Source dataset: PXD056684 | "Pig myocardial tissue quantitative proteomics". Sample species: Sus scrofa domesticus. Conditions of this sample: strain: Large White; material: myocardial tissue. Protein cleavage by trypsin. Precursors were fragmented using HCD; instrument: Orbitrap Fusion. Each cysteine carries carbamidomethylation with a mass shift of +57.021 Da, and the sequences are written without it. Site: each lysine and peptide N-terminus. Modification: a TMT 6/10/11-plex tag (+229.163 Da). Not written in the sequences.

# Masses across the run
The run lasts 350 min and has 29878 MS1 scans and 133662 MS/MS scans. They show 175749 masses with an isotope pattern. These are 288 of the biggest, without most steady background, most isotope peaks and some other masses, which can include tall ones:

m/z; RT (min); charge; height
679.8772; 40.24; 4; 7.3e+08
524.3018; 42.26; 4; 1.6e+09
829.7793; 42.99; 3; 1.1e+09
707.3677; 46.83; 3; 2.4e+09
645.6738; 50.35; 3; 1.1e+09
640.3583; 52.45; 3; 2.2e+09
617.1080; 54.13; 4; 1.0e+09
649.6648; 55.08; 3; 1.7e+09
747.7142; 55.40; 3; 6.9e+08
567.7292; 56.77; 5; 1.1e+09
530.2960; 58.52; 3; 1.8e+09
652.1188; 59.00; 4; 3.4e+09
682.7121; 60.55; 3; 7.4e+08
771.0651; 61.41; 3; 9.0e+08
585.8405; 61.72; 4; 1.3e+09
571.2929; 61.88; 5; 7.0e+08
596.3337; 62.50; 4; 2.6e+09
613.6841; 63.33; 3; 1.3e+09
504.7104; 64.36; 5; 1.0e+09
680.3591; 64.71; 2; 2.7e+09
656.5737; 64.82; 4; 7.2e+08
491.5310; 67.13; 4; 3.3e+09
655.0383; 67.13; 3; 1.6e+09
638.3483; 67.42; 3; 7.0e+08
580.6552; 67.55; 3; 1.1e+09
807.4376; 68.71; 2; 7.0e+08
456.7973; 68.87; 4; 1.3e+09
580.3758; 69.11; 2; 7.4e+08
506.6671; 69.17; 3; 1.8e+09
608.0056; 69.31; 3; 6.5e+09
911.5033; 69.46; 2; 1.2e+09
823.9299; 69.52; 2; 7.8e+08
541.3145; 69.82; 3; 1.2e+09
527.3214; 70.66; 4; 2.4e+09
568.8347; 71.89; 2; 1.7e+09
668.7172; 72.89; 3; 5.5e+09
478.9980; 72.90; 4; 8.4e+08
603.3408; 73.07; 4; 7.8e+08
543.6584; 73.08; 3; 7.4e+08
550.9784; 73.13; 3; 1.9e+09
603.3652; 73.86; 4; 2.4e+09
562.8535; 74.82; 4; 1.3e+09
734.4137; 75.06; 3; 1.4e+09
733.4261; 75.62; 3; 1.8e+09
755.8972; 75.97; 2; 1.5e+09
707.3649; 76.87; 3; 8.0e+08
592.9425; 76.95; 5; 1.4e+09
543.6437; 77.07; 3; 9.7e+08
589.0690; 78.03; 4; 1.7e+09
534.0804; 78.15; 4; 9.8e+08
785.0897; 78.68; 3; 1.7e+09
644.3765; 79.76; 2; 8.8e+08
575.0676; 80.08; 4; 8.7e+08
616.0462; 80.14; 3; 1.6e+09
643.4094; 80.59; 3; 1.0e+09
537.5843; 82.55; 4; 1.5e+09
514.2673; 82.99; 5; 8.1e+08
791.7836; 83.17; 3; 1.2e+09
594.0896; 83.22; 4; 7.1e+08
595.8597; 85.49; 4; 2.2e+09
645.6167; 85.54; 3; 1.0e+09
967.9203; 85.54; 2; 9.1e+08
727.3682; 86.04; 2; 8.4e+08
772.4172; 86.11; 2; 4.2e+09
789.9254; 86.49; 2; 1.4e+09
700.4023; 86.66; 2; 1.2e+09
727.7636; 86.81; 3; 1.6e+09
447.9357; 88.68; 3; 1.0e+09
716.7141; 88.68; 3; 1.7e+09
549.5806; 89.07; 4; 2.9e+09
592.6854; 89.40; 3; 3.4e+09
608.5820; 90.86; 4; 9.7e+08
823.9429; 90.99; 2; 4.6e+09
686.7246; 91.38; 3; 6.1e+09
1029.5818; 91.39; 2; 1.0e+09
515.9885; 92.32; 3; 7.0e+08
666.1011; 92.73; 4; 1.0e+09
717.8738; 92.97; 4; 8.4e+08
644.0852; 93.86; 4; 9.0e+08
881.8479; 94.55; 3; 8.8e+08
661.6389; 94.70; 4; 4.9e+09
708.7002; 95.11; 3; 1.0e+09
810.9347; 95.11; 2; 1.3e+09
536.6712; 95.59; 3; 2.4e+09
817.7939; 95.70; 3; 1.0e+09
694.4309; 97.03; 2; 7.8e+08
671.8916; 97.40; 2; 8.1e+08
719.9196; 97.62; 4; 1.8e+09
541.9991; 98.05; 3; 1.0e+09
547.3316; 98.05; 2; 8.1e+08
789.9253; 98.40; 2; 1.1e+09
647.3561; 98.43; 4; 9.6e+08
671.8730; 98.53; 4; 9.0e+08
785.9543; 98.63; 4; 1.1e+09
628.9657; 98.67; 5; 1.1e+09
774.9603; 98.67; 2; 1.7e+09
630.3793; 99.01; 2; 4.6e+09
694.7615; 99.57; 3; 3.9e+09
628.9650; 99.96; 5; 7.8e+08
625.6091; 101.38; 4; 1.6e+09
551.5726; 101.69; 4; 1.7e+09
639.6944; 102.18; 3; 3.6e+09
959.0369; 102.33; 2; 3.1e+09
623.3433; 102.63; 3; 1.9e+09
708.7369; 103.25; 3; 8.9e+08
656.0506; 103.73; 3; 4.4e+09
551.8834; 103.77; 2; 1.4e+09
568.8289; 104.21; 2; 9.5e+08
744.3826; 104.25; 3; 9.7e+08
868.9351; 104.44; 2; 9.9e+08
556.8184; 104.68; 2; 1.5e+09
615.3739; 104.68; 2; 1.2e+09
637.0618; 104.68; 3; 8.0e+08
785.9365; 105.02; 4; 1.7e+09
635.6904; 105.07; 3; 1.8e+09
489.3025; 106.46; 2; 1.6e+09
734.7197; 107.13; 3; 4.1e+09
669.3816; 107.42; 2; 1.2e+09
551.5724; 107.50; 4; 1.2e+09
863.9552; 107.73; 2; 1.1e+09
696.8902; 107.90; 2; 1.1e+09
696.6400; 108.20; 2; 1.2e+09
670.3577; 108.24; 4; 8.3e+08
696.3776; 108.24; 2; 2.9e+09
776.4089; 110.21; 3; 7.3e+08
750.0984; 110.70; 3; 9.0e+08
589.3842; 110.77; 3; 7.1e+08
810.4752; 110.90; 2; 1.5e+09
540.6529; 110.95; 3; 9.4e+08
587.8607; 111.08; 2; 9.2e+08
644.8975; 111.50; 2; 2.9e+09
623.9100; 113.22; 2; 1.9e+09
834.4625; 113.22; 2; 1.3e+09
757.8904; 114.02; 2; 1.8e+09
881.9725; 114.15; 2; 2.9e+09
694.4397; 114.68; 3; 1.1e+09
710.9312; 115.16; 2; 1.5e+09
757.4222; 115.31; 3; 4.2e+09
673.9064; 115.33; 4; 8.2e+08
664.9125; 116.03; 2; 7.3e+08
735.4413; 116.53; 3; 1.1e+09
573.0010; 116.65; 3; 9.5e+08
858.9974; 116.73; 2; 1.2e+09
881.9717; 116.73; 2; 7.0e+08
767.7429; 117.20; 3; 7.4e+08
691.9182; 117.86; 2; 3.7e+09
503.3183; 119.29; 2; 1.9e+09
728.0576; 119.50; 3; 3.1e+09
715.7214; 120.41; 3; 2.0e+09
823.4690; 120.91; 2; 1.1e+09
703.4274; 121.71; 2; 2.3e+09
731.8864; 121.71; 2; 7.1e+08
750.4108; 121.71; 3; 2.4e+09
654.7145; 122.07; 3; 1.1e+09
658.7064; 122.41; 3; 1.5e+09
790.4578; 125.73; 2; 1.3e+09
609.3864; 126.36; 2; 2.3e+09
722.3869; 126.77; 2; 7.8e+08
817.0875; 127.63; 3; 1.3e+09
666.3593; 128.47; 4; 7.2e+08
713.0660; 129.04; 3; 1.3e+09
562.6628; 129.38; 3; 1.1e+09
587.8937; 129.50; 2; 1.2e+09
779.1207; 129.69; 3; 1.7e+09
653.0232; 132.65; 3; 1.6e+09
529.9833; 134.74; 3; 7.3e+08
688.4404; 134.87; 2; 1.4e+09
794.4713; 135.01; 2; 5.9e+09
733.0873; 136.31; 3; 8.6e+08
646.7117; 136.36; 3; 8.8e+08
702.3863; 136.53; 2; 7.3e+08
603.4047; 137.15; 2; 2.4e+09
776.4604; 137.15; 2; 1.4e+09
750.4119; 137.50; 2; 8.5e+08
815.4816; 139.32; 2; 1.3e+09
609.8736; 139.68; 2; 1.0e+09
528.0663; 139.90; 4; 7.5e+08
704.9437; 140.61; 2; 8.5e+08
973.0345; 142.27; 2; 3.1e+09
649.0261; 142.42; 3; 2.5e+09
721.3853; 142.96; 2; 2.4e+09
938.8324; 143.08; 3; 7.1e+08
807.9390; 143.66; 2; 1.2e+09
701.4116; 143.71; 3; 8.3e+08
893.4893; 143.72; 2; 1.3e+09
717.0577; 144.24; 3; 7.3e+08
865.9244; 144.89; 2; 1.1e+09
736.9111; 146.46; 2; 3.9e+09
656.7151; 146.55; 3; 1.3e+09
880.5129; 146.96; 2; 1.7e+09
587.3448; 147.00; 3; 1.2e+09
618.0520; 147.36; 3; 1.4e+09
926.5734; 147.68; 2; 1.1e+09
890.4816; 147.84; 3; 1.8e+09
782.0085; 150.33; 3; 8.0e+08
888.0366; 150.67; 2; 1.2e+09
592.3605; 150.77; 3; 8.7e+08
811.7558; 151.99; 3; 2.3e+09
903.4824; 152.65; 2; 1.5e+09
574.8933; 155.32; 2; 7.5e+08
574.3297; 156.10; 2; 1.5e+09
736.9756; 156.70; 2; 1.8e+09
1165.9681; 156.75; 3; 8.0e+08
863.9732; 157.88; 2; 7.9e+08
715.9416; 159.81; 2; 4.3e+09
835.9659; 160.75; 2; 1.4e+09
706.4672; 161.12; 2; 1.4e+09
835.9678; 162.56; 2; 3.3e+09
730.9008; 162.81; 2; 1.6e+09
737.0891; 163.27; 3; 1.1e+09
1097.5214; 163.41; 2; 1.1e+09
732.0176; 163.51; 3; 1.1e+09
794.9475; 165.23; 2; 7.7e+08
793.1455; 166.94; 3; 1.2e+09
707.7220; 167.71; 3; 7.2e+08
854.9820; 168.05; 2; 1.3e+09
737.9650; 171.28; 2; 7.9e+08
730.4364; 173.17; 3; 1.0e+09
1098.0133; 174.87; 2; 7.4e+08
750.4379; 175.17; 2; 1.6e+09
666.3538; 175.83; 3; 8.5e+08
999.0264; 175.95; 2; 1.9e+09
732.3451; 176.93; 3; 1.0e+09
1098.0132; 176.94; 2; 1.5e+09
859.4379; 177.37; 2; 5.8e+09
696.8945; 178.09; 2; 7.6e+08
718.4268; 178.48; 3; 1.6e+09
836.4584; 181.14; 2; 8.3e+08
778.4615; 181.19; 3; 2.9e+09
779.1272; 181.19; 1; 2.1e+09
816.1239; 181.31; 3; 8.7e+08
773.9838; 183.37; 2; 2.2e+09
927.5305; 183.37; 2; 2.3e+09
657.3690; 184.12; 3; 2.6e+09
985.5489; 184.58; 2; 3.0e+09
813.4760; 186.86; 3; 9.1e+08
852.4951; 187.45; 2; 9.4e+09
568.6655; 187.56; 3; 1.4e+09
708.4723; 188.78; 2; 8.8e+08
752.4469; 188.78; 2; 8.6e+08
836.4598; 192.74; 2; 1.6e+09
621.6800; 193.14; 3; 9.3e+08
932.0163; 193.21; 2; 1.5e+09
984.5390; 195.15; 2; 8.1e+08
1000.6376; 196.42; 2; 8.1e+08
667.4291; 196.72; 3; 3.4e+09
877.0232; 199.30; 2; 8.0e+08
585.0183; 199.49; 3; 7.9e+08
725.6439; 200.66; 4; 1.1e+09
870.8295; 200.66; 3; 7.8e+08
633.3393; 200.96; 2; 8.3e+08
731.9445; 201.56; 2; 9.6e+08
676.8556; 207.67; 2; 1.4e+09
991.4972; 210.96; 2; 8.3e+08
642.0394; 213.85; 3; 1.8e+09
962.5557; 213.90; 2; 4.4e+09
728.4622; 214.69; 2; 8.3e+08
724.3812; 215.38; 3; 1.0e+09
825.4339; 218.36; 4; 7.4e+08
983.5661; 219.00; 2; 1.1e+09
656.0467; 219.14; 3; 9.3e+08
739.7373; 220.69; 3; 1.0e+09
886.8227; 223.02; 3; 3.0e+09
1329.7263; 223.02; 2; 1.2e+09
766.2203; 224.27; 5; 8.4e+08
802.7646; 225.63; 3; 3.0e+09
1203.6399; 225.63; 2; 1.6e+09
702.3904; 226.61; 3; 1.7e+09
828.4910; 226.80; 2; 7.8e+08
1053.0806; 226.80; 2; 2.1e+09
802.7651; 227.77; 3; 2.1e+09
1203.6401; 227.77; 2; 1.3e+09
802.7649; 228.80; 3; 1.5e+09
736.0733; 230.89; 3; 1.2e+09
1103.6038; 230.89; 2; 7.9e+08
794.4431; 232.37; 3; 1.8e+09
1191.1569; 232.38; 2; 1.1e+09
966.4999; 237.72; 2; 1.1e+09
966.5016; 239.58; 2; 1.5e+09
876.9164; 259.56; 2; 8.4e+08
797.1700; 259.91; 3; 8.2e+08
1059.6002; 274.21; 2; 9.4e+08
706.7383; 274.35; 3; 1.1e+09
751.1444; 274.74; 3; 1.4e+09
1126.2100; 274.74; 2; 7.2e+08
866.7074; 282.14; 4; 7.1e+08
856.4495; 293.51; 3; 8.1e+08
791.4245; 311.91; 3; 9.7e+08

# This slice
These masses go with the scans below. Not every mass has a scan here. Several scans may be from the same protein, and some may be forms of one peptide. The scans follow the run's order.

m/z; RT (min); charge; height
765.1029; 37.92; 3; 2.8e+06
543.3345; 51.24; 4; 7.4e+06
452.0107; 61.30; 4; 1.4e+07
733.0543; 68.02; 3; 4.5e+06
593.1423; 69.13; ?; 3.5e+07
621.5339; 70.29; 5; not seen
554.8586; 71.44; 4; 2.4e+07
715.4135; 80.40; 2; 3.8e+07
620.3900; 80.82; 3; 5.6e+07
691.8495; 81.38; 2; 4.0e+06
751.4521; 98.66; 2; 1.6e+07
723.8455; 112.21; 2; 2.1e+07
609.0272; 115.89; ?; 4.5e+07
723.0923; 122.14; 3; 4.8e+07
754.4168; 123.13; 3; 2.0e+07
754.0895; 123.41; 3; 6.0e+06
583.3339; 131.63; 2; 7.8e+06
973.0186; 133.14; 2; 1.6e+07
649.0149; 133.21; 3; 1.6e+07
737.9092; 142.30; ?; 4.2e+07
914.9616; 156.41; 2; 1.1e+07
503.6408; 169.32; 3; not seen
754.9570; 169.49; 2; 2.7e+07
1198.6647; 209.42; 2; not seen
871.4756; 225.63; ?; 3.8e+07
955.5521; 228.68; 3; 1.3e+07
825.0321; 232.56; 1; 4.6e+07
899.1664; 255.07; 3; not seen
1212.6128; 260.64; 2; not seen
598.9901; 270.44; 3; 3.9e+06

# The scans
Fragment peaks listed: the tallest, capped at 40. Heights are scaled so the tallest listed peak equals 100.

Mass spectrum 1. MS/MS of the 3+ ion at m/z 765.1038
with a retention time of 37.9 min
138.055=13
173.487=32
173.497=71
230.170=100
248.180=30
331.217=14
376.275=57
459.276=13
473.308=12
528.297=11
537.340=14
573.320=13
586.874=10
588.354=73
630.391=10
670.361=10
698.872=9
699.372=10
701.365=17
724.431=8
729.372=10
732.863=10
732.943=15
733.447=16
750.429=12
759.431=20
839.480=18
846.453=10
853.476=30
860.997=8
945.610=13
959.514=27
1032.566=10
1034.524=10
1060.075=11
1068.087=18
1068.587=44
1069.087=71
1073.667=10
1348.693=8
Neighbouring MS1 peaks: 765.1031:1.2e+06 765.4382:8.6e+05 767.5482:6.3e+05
Best hit: TQNSSVSTSVQKPDK - 99%
Ion assignments: tag ion at 230.170 | b1 at 331.217 | y1 at 376.275 | b2 at 459.276 | y4++ at 473.308 | y5++ at 537.340 | b3 at 573.320 | y6++ at 586.874 | y3 at 588.354 | y7++ at 630.391 | y9++ at 724.431 | b5-H2O at 729.372 | precursor-NH3+++ at 759.431 | b6 at 846.453 | b12++ at 853.476 | y12++ at 860.997 | y4 at 945.610 | b14++ at 959.514 | b8 at 1034.524 | y5 at 1073.667 | b11 at 1348.693

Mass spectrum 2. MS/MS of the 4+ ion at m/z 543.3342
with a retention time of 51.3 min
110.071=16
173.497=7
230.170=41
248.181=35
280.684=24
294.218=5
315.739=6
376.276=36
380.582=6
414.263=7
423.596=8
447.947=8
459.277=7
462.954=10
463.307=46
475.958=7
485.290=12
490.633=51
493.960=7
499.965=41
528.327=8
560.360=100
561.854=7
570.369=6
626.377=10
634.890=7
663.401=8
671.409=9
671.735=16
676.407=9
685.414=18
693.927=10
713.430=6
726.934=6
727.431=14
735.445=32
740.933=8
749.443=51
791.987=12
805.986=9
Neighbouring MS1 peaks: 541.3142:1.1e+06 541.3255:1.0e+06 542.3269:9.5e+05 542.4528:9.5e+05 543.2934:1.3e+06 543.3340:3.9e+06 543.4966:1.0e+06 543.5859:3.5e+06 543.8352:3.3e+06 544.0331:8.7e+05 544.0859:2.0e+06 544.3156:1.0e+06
Best hit: KAPLRDETQLPSK - 99%
Ion assignments: tag ion at 230.170 | y3++ at 280.684 | b1++ at 294.218 | y1 at 376.276 | b6+++ at 380.582 | b7+++ at 423.596 | y2 at 463.307 | b9+++ at 499.965 | y3 at 560.360 | b6-NH3++ at 561.854 | b6++ at 570.369 | b7-NH3++ at 626.377 | b7++ at 634.890 | b8-H2O++ at 676.407 | b8++ at 685.414 | b9-NH3++ at 740.933 | b9++ at 749.443 | b10++ at 805.986

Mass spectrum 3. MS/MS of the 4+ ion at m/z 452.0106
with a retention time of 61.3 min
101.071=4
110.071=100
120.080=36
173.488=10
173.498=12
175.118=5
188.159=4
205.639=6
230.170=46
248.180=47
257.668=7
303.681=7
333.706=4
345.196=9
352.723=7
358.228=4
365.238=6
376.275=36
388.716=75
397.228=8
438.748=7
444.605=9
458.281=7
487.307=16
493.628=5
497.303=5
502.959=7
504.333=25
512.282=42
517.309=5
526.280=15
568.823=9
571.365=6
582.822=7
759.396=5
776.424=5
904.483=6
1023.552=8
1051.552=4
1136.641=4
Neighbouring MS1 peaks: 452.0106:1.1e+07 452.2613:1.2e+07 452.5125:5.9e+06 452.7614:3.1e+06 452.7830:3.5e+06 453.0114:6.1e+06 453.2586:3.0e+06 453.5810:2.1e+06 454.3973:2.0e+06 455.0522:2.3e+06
Best hit: QRFDQFLHQK - 99%
Ion assignments: imm. Q at 101.071 | imm. H at 110.071 | imm. F at 120.080 | tag ion at 230.170 | b2++ at 257.668 | b1 at 358.228 | y1 at 376.275 | b4++ at 388.716 | y2-NH3 at 487.307 | b2-NH3 at 497.303 | y2 at 504.333 | b6++ at 526.280 | b7++ at 582.822 | b4-NH3 at 759.396 | b4 at 776.424 | b5 at 904.483 | a6 at 1023.552 | b6 at 1051.552

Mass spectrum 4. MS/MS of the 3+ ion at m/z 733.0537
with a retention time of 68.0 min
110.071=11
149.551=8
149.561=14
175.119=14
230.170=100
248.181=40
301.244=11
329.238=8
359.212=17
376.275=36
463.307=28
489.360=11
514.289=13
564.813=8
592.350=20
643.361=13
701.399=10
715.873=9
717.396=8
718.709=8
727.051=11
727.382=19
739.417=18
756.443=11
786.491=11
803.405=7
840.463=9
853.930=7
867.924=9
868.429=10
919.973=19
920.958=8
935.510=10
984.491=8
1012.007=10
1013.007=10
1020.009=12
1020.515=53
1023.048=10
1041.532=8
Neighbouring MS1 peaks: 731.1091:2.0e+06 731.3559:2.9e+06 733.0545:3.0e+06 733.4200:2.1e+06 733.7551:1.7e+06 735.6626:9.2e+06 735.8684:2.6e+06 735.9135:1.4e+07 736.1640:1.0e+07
Best hit: EINGIRDESNTFESK - 99%
Ion assignments: tag ion at 230.170 | b1 at 359.212 | y1 at 376.275 | y2 at 463.307 | b7++ at 514.289 | y3 at 592.350 | b4 at 643.361 | precursor-H2O+++ at 727.051 | precursor-NH3+++ at 727.382 | y4 at 739.417 | b5 at 756.443 | b12++ at 803.405 | y5 at 840.463 | b13++ at 867.924 | b13++ M+1 at 868.429 | y14++ at 919.973 | y7 at 1041.532

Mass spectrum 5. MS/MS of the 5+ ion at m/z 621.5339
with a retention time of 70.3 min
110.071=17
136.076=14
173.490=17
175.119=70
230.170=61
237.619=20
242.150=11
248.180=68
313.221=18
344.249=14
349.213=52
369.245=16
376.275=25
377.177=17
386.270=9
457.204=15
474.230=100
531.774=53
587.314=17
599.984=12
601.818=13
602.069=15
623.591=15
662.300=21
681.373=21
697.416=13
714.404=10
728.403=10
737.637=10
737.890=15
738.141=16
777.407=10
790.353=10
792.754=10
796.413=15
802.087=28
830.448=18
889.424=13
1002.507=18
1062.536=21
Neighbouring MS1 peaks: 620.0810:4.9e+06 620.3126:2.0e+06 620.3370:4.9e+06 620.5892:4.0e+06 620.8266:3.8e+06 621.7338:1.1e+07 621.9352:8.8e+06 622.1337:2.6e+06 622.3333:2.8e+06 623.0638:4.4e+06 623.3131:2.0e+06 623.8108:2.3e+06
Best hit: RPVDSYDIPKREEESSGLLPSDR - 90%
Ion assignments: imm. Y at 136.076 | y1 at 175.119 | tag ion at 230.170 | y4++ at 237.619 | b4++ at 349.213 | y3 at 377.177 | b1 at 386.270 | y4-NH3 at 457.204 | y4 at 474.230 | b7++ at 531.774 | y5 at 587.314 | y16+++ at 681.373 | b4 at 697.416 | b17+++ at 802.087 | b7 at 1062.536

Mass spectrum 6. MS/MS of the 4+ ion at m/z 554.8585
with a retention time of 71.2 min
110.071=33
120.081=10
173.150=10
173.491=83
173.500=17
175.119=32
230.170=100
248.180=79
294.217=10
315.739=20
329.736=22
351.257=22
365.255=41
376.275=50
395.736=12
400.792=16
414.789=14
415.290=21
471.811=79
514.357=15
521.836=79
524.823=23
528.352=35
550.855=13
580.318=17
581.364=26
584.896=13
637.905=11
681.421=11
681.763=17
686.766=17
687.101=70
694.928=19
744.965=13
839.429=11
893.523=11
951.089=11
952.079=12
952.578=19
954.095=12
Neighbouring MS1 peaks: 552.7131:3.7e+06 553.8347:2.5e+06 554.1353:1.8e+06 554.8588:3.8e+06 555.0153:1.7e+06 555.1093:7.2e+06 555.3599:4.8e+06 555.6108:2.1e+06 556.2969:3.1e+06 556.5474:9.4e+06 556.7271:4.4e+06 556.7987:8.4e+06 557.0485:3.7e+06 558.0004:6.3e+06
Best hit: KAAVNLLGEEKK - 99%
Ion assignments: tag ion at 230.170 | b1++ at 294.217 | b2++ at 329.736 | b3++ at 365.255 | y1 at 376.275 | b4++ at 414.789 | b5++ at 471.811 | y5++ at 524.823 | b6++ at 528.352 | y6++ at 581.364 | b7++ at 584.896 | y7++ at 637.905 | y8++ at 694.928

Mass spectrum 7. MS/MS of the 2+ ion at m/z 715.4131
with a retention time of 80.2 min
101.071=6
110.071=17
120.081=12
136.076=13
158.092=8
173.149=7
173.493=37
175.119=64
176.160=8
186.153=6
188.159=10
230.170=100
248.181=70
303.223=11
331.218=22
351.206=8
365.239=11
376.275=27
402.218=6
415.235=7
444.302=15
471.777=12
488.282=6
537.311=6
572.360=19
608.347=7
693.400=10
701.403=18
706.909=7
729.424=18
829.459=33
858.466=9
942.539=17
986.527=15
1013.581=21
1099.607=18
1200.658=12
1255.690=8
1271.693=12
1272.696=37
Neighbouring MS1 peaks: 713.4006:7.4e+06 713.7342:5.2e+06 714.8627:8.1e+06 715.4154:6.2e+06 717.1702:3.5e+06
Best hit: TLQEQLALER - 99%
Ion assignments: imm. Q at 101.071 | y1-NH3 at 158.092 | y1 at 175.119 | tag ion at 230.170 | a1 at 303.223 | b1 at 331.218 | b2 at 444.302 | y4 at 488.282 | b3 at 572.360 | b4 at 701.403 | y6 at 729.424 | b5 at 829.459 | y7 at 858.466 | b6 at 942.539 | y8 at 986.527 | b7 at 1013.581 | y9 at 1099.607

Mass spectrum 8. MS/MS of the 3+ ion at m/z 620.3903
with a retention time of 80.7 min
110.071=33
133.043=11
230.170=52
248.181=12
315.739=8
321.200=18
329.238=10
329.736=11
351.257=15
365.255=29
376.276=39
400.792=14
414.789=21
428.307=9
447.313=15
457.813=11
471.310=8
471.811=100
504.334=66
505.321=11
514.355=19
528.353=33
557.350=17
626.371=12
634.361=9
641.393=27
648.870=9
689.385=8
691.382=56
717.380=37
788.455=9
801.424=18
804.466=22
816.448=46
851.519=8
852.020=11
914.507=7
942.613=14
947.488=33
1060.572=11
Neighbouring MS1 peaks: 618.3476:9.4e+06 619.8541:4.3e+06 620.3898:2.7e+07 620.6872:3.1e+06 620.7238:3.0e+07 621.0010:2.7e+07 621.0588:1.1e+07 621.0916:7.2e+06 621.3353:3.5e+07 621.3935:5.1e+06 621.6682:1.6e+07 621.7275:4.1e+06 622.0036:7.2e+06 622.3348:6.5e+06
Against scan 6, this peptide measures about 357.26 Da lighter. Shared peaks include scan 6's b2++, b3++, b4++, b5++, b6++ and y1.
Best hit: KAAVNLLGEEK - 99%
Ion assignments: tag ion at 230.170 | b2++ at 329.736 | b3++ at 365.255 | y1 at 376.276 | b4++ at 414.789 | b5++ at 471.811 | y2 at 505.321 | b6++ at 528.353 | y3 at 634.361 | y4 at 691.382 | y5 at 804.466 | b5 at 942.613
Likely also present: VVECVMLCHGAK (3+), giving b2 at 428.307 | y2 at 447.313 | y3 at 504.334 | b3 at 557.350 | y4 at 641.393 | b4 at 717.380 | y5 at 801.424 | b5 at 816.448 | y6 at 914.507 | b6 at 947.488 | b7 at 1060.572

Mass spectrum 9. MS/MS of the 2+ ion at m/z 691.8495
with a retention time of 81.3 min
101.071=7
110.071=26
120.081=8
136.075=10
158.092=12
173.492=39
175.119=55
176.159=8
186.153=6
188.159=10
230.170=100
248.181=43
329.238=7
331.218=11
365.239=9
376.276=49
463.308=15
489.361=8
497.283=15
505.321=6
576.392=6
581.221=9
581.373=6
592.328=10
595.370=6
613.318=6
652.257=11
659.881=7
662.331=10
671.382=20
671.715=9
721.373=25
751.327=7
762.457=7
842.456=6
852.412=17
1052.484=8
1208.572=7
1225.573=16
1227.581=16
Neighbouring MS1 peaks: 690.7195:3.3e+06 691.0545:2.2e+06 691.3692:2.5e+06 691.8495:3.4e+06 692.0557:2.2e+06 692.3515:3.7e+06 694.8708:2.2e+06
Best hit: TFNEMLQDR - 99%
Ion assignments: imm. Q at 101.071 | imm. F at 120.081 | y1-NH3 at 158.092 | y1 at 175.119 | tag ion at 230.170 | b1 at 331.218 | b3 at 592.328 | y5 at 662.331 | b4 at 721.373 | b5 at 852.412 | y8 at 1052.484 | b8 at 1208.572

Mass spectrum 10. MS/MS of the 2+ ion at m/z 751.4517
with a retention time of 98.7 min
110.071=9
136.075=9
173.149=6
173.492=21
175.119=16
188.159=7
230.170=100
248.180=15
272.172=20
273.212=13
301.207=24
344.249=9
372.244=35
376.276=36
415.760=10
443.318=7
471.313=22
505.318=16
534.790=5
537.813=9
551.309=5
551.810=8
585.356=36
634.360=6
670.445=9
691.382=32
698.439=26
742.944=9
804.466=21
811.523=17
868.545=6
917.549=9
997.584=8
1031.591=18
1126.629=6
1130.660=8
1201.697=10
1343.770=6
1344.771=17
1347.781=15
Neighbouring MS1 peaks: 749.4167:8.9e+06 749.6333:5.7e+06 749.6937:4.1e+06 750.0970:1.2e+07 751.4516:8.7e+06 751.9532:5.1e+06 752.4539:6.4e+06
Against scan 8, the neutral mass is about 357.26 Da lighter. The peaks in common include that scan's y1, y2, y3, y4 and y5. Moved by the same mass: scan 8's b5 to 585.356 (b4 here).
Best hit: AAVNLLGEEK - 99%
Ion assignments: tag ion at 230.170 | a1 at 273.212 | b1 at 301.207 | a2 at 344.249 | b2 at 372.244 | y1 at 376.276 | a3 at 443.318 | b3 at 471.313 | y2 at 505.318 | b4 at 585.356 | y3 at 634.360 | a5 at 670.445 | y4 at 691.382 | b5 at 698.439 | precursor-NH3++ at 742.944 | y5 at 804.466 | b6 at 811.523 | b7 at 868.545 | y6 at 917.549 | b8 at 997.584 | y7 at 1031.591 | b9 at 1126.629 | y8 at 1130.660 | y9 at 1201.697

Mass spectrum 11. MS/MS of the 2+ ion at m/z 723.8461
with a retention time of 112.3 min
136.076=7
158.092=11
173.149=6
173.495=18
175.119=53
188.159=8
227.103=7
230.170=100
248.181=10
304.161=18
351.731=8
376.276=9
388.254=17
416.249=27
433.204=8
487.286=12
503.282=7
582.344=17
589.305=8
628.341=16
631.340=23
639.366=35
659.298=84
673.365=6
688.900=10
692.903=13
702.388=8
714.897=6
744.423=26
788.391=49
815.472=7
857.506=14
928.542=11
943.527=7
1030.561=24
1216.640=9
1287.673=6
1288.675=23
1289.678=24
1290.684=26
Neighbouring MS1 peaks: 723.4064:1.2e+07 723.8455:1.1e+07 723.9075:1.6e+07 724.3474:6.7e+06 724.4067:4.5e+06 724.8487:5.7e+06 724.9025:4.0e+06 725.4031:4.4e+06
Best hit: WAWDPEEER - 99%
Ion assignments: y1-NH3 at 158.092 | y1 at 175.119 | tag ion at 230.170 | y2 at 304.161 | a1 at 388.254 | b1 at 416.249 | y3 at 433.204 | b2 at 487.286 | y5 at 659.298 | b3 at 673.365 | b4 at 788.391
Likely also present: WSQLLANSAAR (2+), giving b2 at 503.282 | y6 at 589.305 | b3 at 631.340 | y7 at 702.388 | b4 at 744.423 | y8 at 815.472 | b5 at 857.506 | b6 at 928.542 | y9 at 943.527 | y10 at 1030.561

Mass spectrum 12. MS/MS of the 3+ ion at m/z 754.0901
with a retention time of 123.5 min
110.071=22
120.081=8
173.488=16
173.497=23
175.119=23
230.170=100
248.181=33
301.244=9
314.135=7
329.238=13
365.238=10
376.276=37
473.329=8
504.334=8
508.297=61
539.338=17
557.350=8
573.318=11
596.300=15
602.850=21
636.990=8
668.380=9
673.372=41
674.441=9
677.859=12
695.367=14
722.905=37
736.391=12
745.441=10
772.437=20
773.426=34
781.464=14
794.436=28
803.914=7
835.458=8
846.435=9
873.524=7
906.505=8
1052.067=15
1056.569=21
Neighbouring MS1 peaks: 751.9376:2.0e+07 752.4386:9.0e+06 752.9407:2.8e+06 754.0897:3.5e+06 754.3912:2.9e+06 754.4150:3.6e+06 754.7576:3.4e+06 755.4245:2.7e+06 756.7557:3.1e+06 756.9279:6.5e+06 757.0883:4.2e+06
Best hit: SSSINKEPICLPGIMR - 90%
Ion assignments: y1 at 175.119 | tag ion at 230.170 | y5 at 573.318 | b7++ at 602.850 | y7 at 846.435 | y9 at 1056.569

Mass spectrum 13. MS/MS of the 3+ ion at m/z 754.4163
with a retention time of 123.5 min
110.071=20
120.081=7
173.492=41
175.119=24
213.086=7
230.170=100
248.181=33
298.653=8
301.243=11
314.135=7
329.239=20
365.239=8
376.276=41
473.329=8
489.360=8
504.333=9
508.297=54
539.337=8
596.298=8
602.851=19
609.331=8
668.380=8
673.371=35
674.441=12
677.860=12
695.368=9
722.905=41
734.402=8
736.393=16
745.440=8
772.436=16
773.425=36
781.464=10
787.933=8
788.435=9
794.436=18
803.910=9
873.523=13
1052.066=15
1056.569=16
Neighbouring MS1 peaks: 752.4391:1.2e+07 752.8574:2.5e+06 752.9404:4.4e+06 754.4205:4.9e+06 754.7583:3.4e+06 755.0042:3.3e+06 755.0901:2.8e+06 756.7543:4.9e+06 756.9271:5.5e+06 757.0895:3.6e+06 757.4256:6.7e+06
Best hit: SSSINKEPICLPGIMR selected as M+1 - 20%; SSTRGGLETVEQLRELTR - 20%; SSSIN[+0.9840]KEPICLPGIMR - 15%
Ion assignments, assuming the first: y1 at 175.119 | tag ion at 230.170 | b7++ at 602.851 | b10++ at 787.933 | b10++ M+1 at 788.435 | y9 at 1056.569

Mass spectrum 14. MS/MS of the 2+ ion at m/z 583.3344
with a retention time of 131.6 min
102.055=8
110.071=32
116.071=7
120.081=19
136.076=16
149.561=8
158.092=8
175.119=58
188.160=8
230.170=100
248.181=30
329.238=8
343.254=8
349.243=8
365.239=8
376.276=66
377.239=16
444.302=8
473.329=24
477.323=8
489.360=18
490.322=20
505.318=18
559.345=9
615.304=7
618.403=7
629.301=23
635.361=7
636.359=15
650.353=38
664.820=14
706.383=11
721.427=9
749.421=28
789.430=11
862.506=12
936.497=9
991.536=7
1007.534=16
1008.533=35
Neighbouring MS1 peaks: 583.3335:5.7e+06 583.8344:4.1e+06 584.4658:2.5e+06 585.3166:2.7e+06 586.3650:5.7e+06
Best hit: FLCVLER - 99%
Ion assignments: imm. E at 102.055 | imm. F at 120.081 | y1-NH3 at 158.092 | y1 at 175.119 | tag ion at 230.170 | a1 at 349.243 | b1 at 377.239 | b2 at 490.322 | b3 at 650.353 | a4 at 721.427 | b4 at 749.421 | y6 at 789.430 | b5 at 862.506

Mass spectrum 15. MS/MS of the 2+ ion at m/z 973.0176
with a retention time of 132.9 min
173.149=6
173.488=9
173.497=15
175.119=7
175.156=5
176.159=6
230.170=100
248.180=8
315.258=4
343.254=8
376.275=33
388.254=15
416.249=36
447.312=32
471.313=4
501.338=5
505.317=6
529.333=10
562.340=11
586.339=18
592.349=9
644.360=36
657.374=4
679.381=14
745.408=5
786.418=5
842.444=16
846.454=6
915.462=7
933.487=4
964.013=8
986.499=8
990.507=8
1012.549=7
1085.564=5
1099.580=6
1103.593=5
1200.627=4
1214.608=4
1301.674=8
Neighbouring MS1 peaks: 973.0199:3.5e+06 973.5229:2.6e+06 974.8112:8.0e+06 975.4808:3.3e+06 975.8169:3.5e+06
Best hit: WIDTTSGIYSSEK - 99%
Ion assignments: tag ion at 230.170 | y1 at 376.275 | a1 at 388.254 | b1 at 416.249 | a2 at 501.338 | y2 at 505.317 | b2 at 529.333 | y3 at 592.349 | b3 at 644.360 | y4 at 679.381 | b4 at 745.408 | y5 at 842.444 | b5 at 846.454 | b6 at 933.487 | precursor-H2O++ at 964.013 | b7 at 990.507 | y7 at 1012.549 | y8 at 1099.580 | b8 at 1103.593 | y9 at 1200.627 | y10 at 1301.674

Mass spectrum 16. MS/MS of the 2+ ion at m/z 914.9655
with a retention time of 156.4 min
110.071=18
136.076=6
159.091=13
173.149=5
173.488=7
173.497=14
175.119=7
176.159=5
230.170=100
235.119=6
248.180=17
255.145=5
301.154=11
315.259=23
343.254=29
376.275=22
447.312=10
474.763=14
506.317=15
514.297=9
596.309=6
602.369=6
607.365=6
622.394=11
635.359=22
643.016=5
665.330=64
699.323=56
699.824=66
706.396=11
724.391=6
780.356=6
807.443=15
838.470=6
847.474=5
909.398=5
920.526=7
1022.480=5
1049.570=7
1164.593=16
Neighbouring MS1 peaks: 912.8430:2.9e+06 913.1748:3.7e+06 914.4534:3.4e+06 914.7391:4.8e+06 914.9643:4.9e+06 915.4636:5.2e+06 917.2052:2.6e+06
Best hit: unknown

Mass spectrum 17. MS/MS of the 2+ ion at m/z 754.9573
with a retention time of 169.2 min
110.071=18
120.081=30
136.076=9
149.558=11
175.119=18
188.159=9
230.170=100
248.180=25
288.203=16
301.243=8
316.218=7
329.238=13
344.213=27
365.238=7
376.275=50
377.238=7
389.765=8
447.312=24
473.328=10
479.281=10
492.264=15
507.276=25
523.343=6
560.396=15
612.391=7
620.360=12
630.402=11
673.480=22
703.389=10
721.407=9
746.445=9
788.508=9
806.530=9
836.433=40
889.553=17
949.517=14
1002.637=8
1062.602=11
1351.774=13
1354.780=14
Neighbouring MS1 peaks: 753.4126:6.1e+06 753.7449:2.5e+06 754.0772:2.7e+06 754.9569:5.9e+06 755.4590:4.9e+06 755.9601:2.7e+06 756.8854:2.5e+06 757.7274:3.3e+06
Best hit: NYLTDILAK - 99%
Ion assignments: imm. Y at 136.076 | tag ion at 230.170 | a1 at 316.218 | b1 at 344.213 | y1 at 376.275 | y2 at 447.312 | a2 at 479.281 | b2 at 507.276 | y3 at 560.396 | b3 at 620.360 | y4 at 673.480 | b4 at 721.407 | precursor-NH3++ at 746.445 | y5 at 788.508 | b5 at 836.433 | y6 at 889.553 | b6 at 949.517 | y7 at 1002.637 | b7 at 1062.602

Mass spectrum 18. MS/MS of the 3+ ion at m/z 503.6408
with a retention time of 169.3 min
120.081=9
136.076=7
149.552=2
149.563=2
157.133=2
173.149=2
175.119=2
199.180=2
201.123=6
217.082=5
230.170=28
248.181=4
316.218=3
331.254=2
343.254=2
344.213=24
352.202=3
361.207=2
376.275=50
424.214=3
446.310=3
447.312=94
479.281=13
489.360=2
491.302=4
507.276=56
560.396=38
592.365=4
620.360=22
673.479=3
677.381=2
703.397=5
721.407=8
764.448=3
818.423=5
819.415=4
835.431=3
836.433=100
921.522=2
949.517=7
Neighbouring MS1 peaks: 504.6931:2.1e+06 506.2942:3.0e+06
Same neutral mass as scan 17, in a different charge state and at about the same time. Shared peaks include scan 17's b3, b4, b5, b6, y1, y2, y3 and y4.
Best hit: NYLTDILAK - 99%
Ion assignments: imm. Y at 136.076 | int TD at 217.082 | tag ion at 230.170 | a1 at 316.218 | b1 at 344.213 | y1 at 376.275 | y2 at 447.312 | a2 at 479.281 | b2 at 507.276 | y3 at 560.396 | a3 at 592.365 | b3 at 620.360 | y4 at 673.479 | b4-H2O at 703.397 | b4 at 721.407 | b5-H2O at 818.423 | b5-NH3 at 819.415 | b5 at 836.433 | a6 at 921.522 | b6 at 949.517

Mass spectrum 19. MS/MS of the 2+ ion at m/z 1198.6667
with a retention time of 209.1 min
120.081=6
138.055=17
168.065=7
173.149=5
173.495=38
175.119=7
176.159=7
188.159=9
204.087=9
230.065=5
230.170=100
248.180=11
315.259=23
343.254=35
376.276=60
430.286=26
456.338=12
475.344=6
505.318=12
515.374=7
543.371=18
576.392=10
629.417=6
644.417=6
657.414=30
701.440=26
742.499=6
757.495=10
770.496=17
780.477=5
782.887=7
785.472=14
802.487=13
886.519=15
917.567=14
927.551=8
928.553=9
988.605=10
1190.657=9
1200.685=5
Best hit: ISINQTPGNSLDFGFTVK - 99%
Ion assignments: imm. F at 120.081 | tag ion at 230.170 | a1 at 315.259 | b1 at 343.254 | y1 at 376.276 | b2 at 430.286 | y2 at 475.344 | a3 at 515.374 | b3 at 543.371 | y3 at 576.392 | a4 at 629.417 | b4 at 657.414 | y5 at 780.477 | b5 at 785.472 | b6 at 886.519 | y6 at 927.551 | y6 M+1 at 928.553

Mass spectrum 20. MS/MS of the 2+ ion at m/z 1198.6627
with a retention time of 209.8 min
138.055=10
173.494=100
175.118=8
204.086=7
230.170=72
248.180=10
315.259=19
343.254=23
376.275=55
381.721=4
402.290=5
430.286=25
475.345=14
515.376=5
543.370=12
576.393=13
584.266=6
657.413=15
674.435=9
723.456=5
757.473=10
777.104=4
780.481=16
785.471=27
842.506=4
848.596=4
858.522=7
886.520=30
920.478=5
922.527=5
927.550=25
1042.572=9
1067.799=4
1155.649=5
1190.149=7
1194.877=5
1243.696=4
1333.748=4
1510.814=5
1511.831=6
The same precursor as scan 19. The peaks in common include scan 19's b4, b5, b6, y1, y2, y3, y5 and y6.
Best hit: ISINQTPGNSLDFGFTVK - 99%
Ion assignments: tag ion at 230.170 | a1 at 315.259 | b1 at 343.254 | y1 at 376.275 | a2 at 402.290 | b2 at 430.286 | y2 at 475.345 | a3 at 515.376 | b3 at 543.370 | y3 at 576.393 | int PGNSLD at 584.266 | b4 at 657.413 | y4 at 723.456 | a5 at 757.473 | y5 at 780.481 | b5 at 785.471 | a6 at 858.522 | b6 at 886.520 | y6 at 927.550 | y7 at 1042.572 | precursor-NH3++ at 1190.149 | y12 at 1510.814 | y12 M+1 at 1511.831

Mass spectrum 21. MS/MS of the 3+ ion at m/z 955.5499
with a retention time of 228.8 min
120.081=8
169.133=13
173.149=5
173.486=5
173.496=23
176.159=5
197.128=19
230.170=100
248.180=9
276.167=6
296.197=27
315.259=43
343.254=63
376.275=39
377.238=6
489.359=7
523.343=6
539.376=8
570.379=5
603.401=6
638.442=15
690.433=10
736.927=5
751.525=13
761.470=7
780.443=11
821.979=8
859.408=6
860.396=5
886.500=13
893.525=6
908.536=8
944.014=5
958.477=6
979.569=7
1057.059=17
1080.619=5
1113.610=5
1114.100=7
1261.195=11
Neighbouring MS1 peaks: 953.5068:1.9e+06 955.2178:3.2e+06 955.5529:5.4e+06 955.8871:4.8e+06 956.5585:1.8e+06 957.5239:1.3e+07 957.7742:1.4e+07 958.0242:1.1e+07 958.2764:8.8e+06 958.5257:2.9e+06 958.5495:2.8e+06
Best hit: unidentified

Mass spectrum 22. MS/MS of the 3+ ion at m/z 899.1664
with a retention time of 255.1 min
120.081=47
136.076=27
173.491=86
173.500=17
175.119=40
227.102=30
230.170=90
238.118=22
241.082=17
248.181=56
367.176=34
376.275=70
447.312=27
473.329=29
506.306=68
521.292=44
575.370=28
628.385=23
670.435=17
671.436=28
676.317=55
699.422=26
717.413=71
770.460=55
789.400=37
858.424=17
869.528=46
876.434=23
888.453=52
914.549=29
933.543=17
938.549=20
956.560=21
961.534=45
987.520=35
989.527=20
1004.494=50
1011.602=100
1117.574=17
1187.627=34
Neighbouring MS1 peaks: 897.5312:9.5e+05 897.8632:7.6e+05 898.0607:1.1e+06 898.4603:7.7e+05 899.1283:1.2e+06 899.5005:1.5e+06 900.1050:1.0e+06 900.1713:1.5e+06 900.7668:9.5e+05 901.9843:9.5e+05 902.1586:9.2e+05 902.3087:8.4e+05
Best hit: YQPVPFPEPWTLPPEIQAK - 99%
Ion assignments: imm. F at 120.081 | imm. Y at 136.076 | tag ion at 230.170 | y1 at 376.275 | y2 at 447.312 | y7++ at 506.306 | b2 at 521.292 | y3 at 575.370 | b4 at 717.413 | y6 at 914.549 | a6 at 933.543 | b6 at 961.534 | y7 at 1011.602 | b8 at 1187.627

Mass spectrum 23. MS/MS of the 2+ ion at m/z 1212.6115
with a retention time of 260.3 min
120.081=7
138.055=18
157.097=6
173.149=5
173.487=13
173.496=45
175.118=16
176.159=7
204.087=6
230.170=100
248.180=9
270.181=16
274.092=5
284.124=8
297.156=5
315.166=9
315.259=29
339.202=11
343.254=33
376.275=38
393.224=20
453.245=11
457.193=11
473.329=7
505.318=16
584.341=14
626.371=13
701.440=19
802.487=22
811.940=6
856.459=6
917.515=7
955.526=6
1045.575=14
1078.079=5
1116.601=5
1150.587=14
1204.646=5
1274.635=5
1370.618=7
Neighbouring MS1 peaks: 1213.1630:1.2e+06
Best hit: no peptide assigned

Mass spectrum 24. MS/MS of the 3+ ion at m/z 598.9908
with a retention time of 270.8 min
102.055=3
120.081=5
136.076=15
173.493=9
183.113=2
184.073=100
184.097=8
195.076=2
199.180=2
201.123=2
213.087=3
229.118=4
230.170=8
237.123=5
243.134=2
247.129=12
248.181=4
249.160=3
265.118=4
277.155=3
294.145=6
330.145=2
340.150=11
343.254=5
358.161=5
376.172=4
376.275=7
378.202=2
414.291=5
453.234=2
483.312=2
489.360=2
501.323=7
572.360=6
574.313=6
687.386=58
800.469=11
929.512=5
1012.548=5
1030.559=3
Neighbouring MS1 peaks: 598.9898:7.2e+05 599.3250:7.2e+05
Best hit: MGFTEVTPVTGASLR - 60%
Ion assignments: imm. E at 102.055 | imm. F at 120.081 | tag ion at 230.170 | y8 at 800.469

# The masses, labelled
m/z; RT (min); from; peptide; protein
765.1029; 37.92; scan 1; TQNSSVSTSVQKPDK; LIM domain 7 (A0A4X1VB21)
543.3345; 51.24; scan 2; KAPLRDETQLPSK; LIM domain 7 (A0A4X1VB21)
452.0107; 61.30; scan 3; QRFDQFLHQK; Receptor expression-enhancing protein (A0A4X1U2A9)
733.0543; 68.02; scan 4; EINGIRDESNTFESK; LIM domain 7 (A0A4X1VB21)
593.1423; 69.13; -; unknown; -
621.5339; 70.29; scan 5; RPVDSYDIPKREEESSGLLPSDR; LIM domain 7 (A0A4X1VB21)
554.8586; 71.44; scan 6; KAAVNLLGEEKK; Receptor expression-enhancing protein (A0A4X1U2A9)
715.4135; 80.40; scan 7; TLQEQLALER; LIM domain 7 (A0A4X1VB21)
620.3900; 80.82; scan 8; KAAVNLLGEEK; Receptor expression-enhancing protein (A0A4X1U2A9)
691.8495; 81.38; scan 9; TFNEMLQDR; LIM domain 7 (A0A4X1VB21)
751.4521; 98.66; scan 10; AAVNLLGEEK; Receptor expression-enhancing protein (A0A4X1U2A9)
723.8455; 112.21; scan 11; WAWDPEEER; LIM domain 7 (A0A4X1VB21)
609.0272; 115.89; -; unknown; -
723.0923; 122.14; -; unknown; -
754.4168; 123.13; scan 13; SSSINKEPICLPGIMR selected as M+1 (only a guess); LIM domain 7 (A0A4X1VB21), if the peptide is right
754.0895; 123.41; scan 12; SSSINKEPICLPGIMR; LIM domain 7 (A0A4X1VB21)
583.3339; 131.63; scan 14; FLCVLER; LIM domain 7 (A0A4X1VB21)
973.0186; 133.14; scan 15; WIDTTSGIYSSEK; LIM domain 7 (A0A4X1VB21)
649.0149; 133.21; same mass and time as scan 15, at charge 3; WIDTTSGIYSSEK; LIM domain 7 (A0A4X1VB21)
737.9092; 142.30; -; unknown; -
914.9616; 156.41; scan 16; unknown; -
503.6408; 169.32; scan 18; NYLTDILAK; Receptor expression-enhancing protein (A0A4X1U2A9)
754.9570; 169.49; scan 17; NYLTDILAK; Receptor expression-enhancing protein (A0A4X1U2A9)
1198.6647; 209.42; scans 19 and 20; ISINQTPGNSLDFGFTVK; LIM domain 7 (A0A4X1VB21)
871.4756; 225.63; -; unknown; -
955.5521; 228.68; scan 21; unknown; -
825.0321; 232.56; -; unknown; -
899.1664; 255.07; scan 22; YQPVPFPEPWTLPPEIQAK; LIM domain 7 (A0A4X1VB21)
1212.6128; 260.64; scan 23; unknown; -
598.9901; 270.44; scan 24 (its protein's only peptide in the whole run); MGFTEVTPVTGASLR (uncertain); Double-stranded RNA-specific adenosine deaminase (A0A8D1ZK72), if the peptide is right (rests on one peptide)

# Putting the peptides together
- Scans 1, 2, 4, 5, 7, 9, 11, 12, 14, 15, 19, 20 and 22: 12 peptides of LIM domain 7 (A0A4X1VB21). These scans cover residues 537-562, 728-736, 802-814, 897-911, 991-1008, 1082-1094, 1117-1131, 1171-1179, 1281-1290, 1343-1365 and 1438-1453 of its 1624 residues. Scan 13 may belong here too.
- Scans 3, 6, 8, 10, 17 and 18: 5 peptides of Receptor expression-enhancing protein (A0A4X1U2A9). These scans cover residues 7-25 and 176-187 of its 189 residues.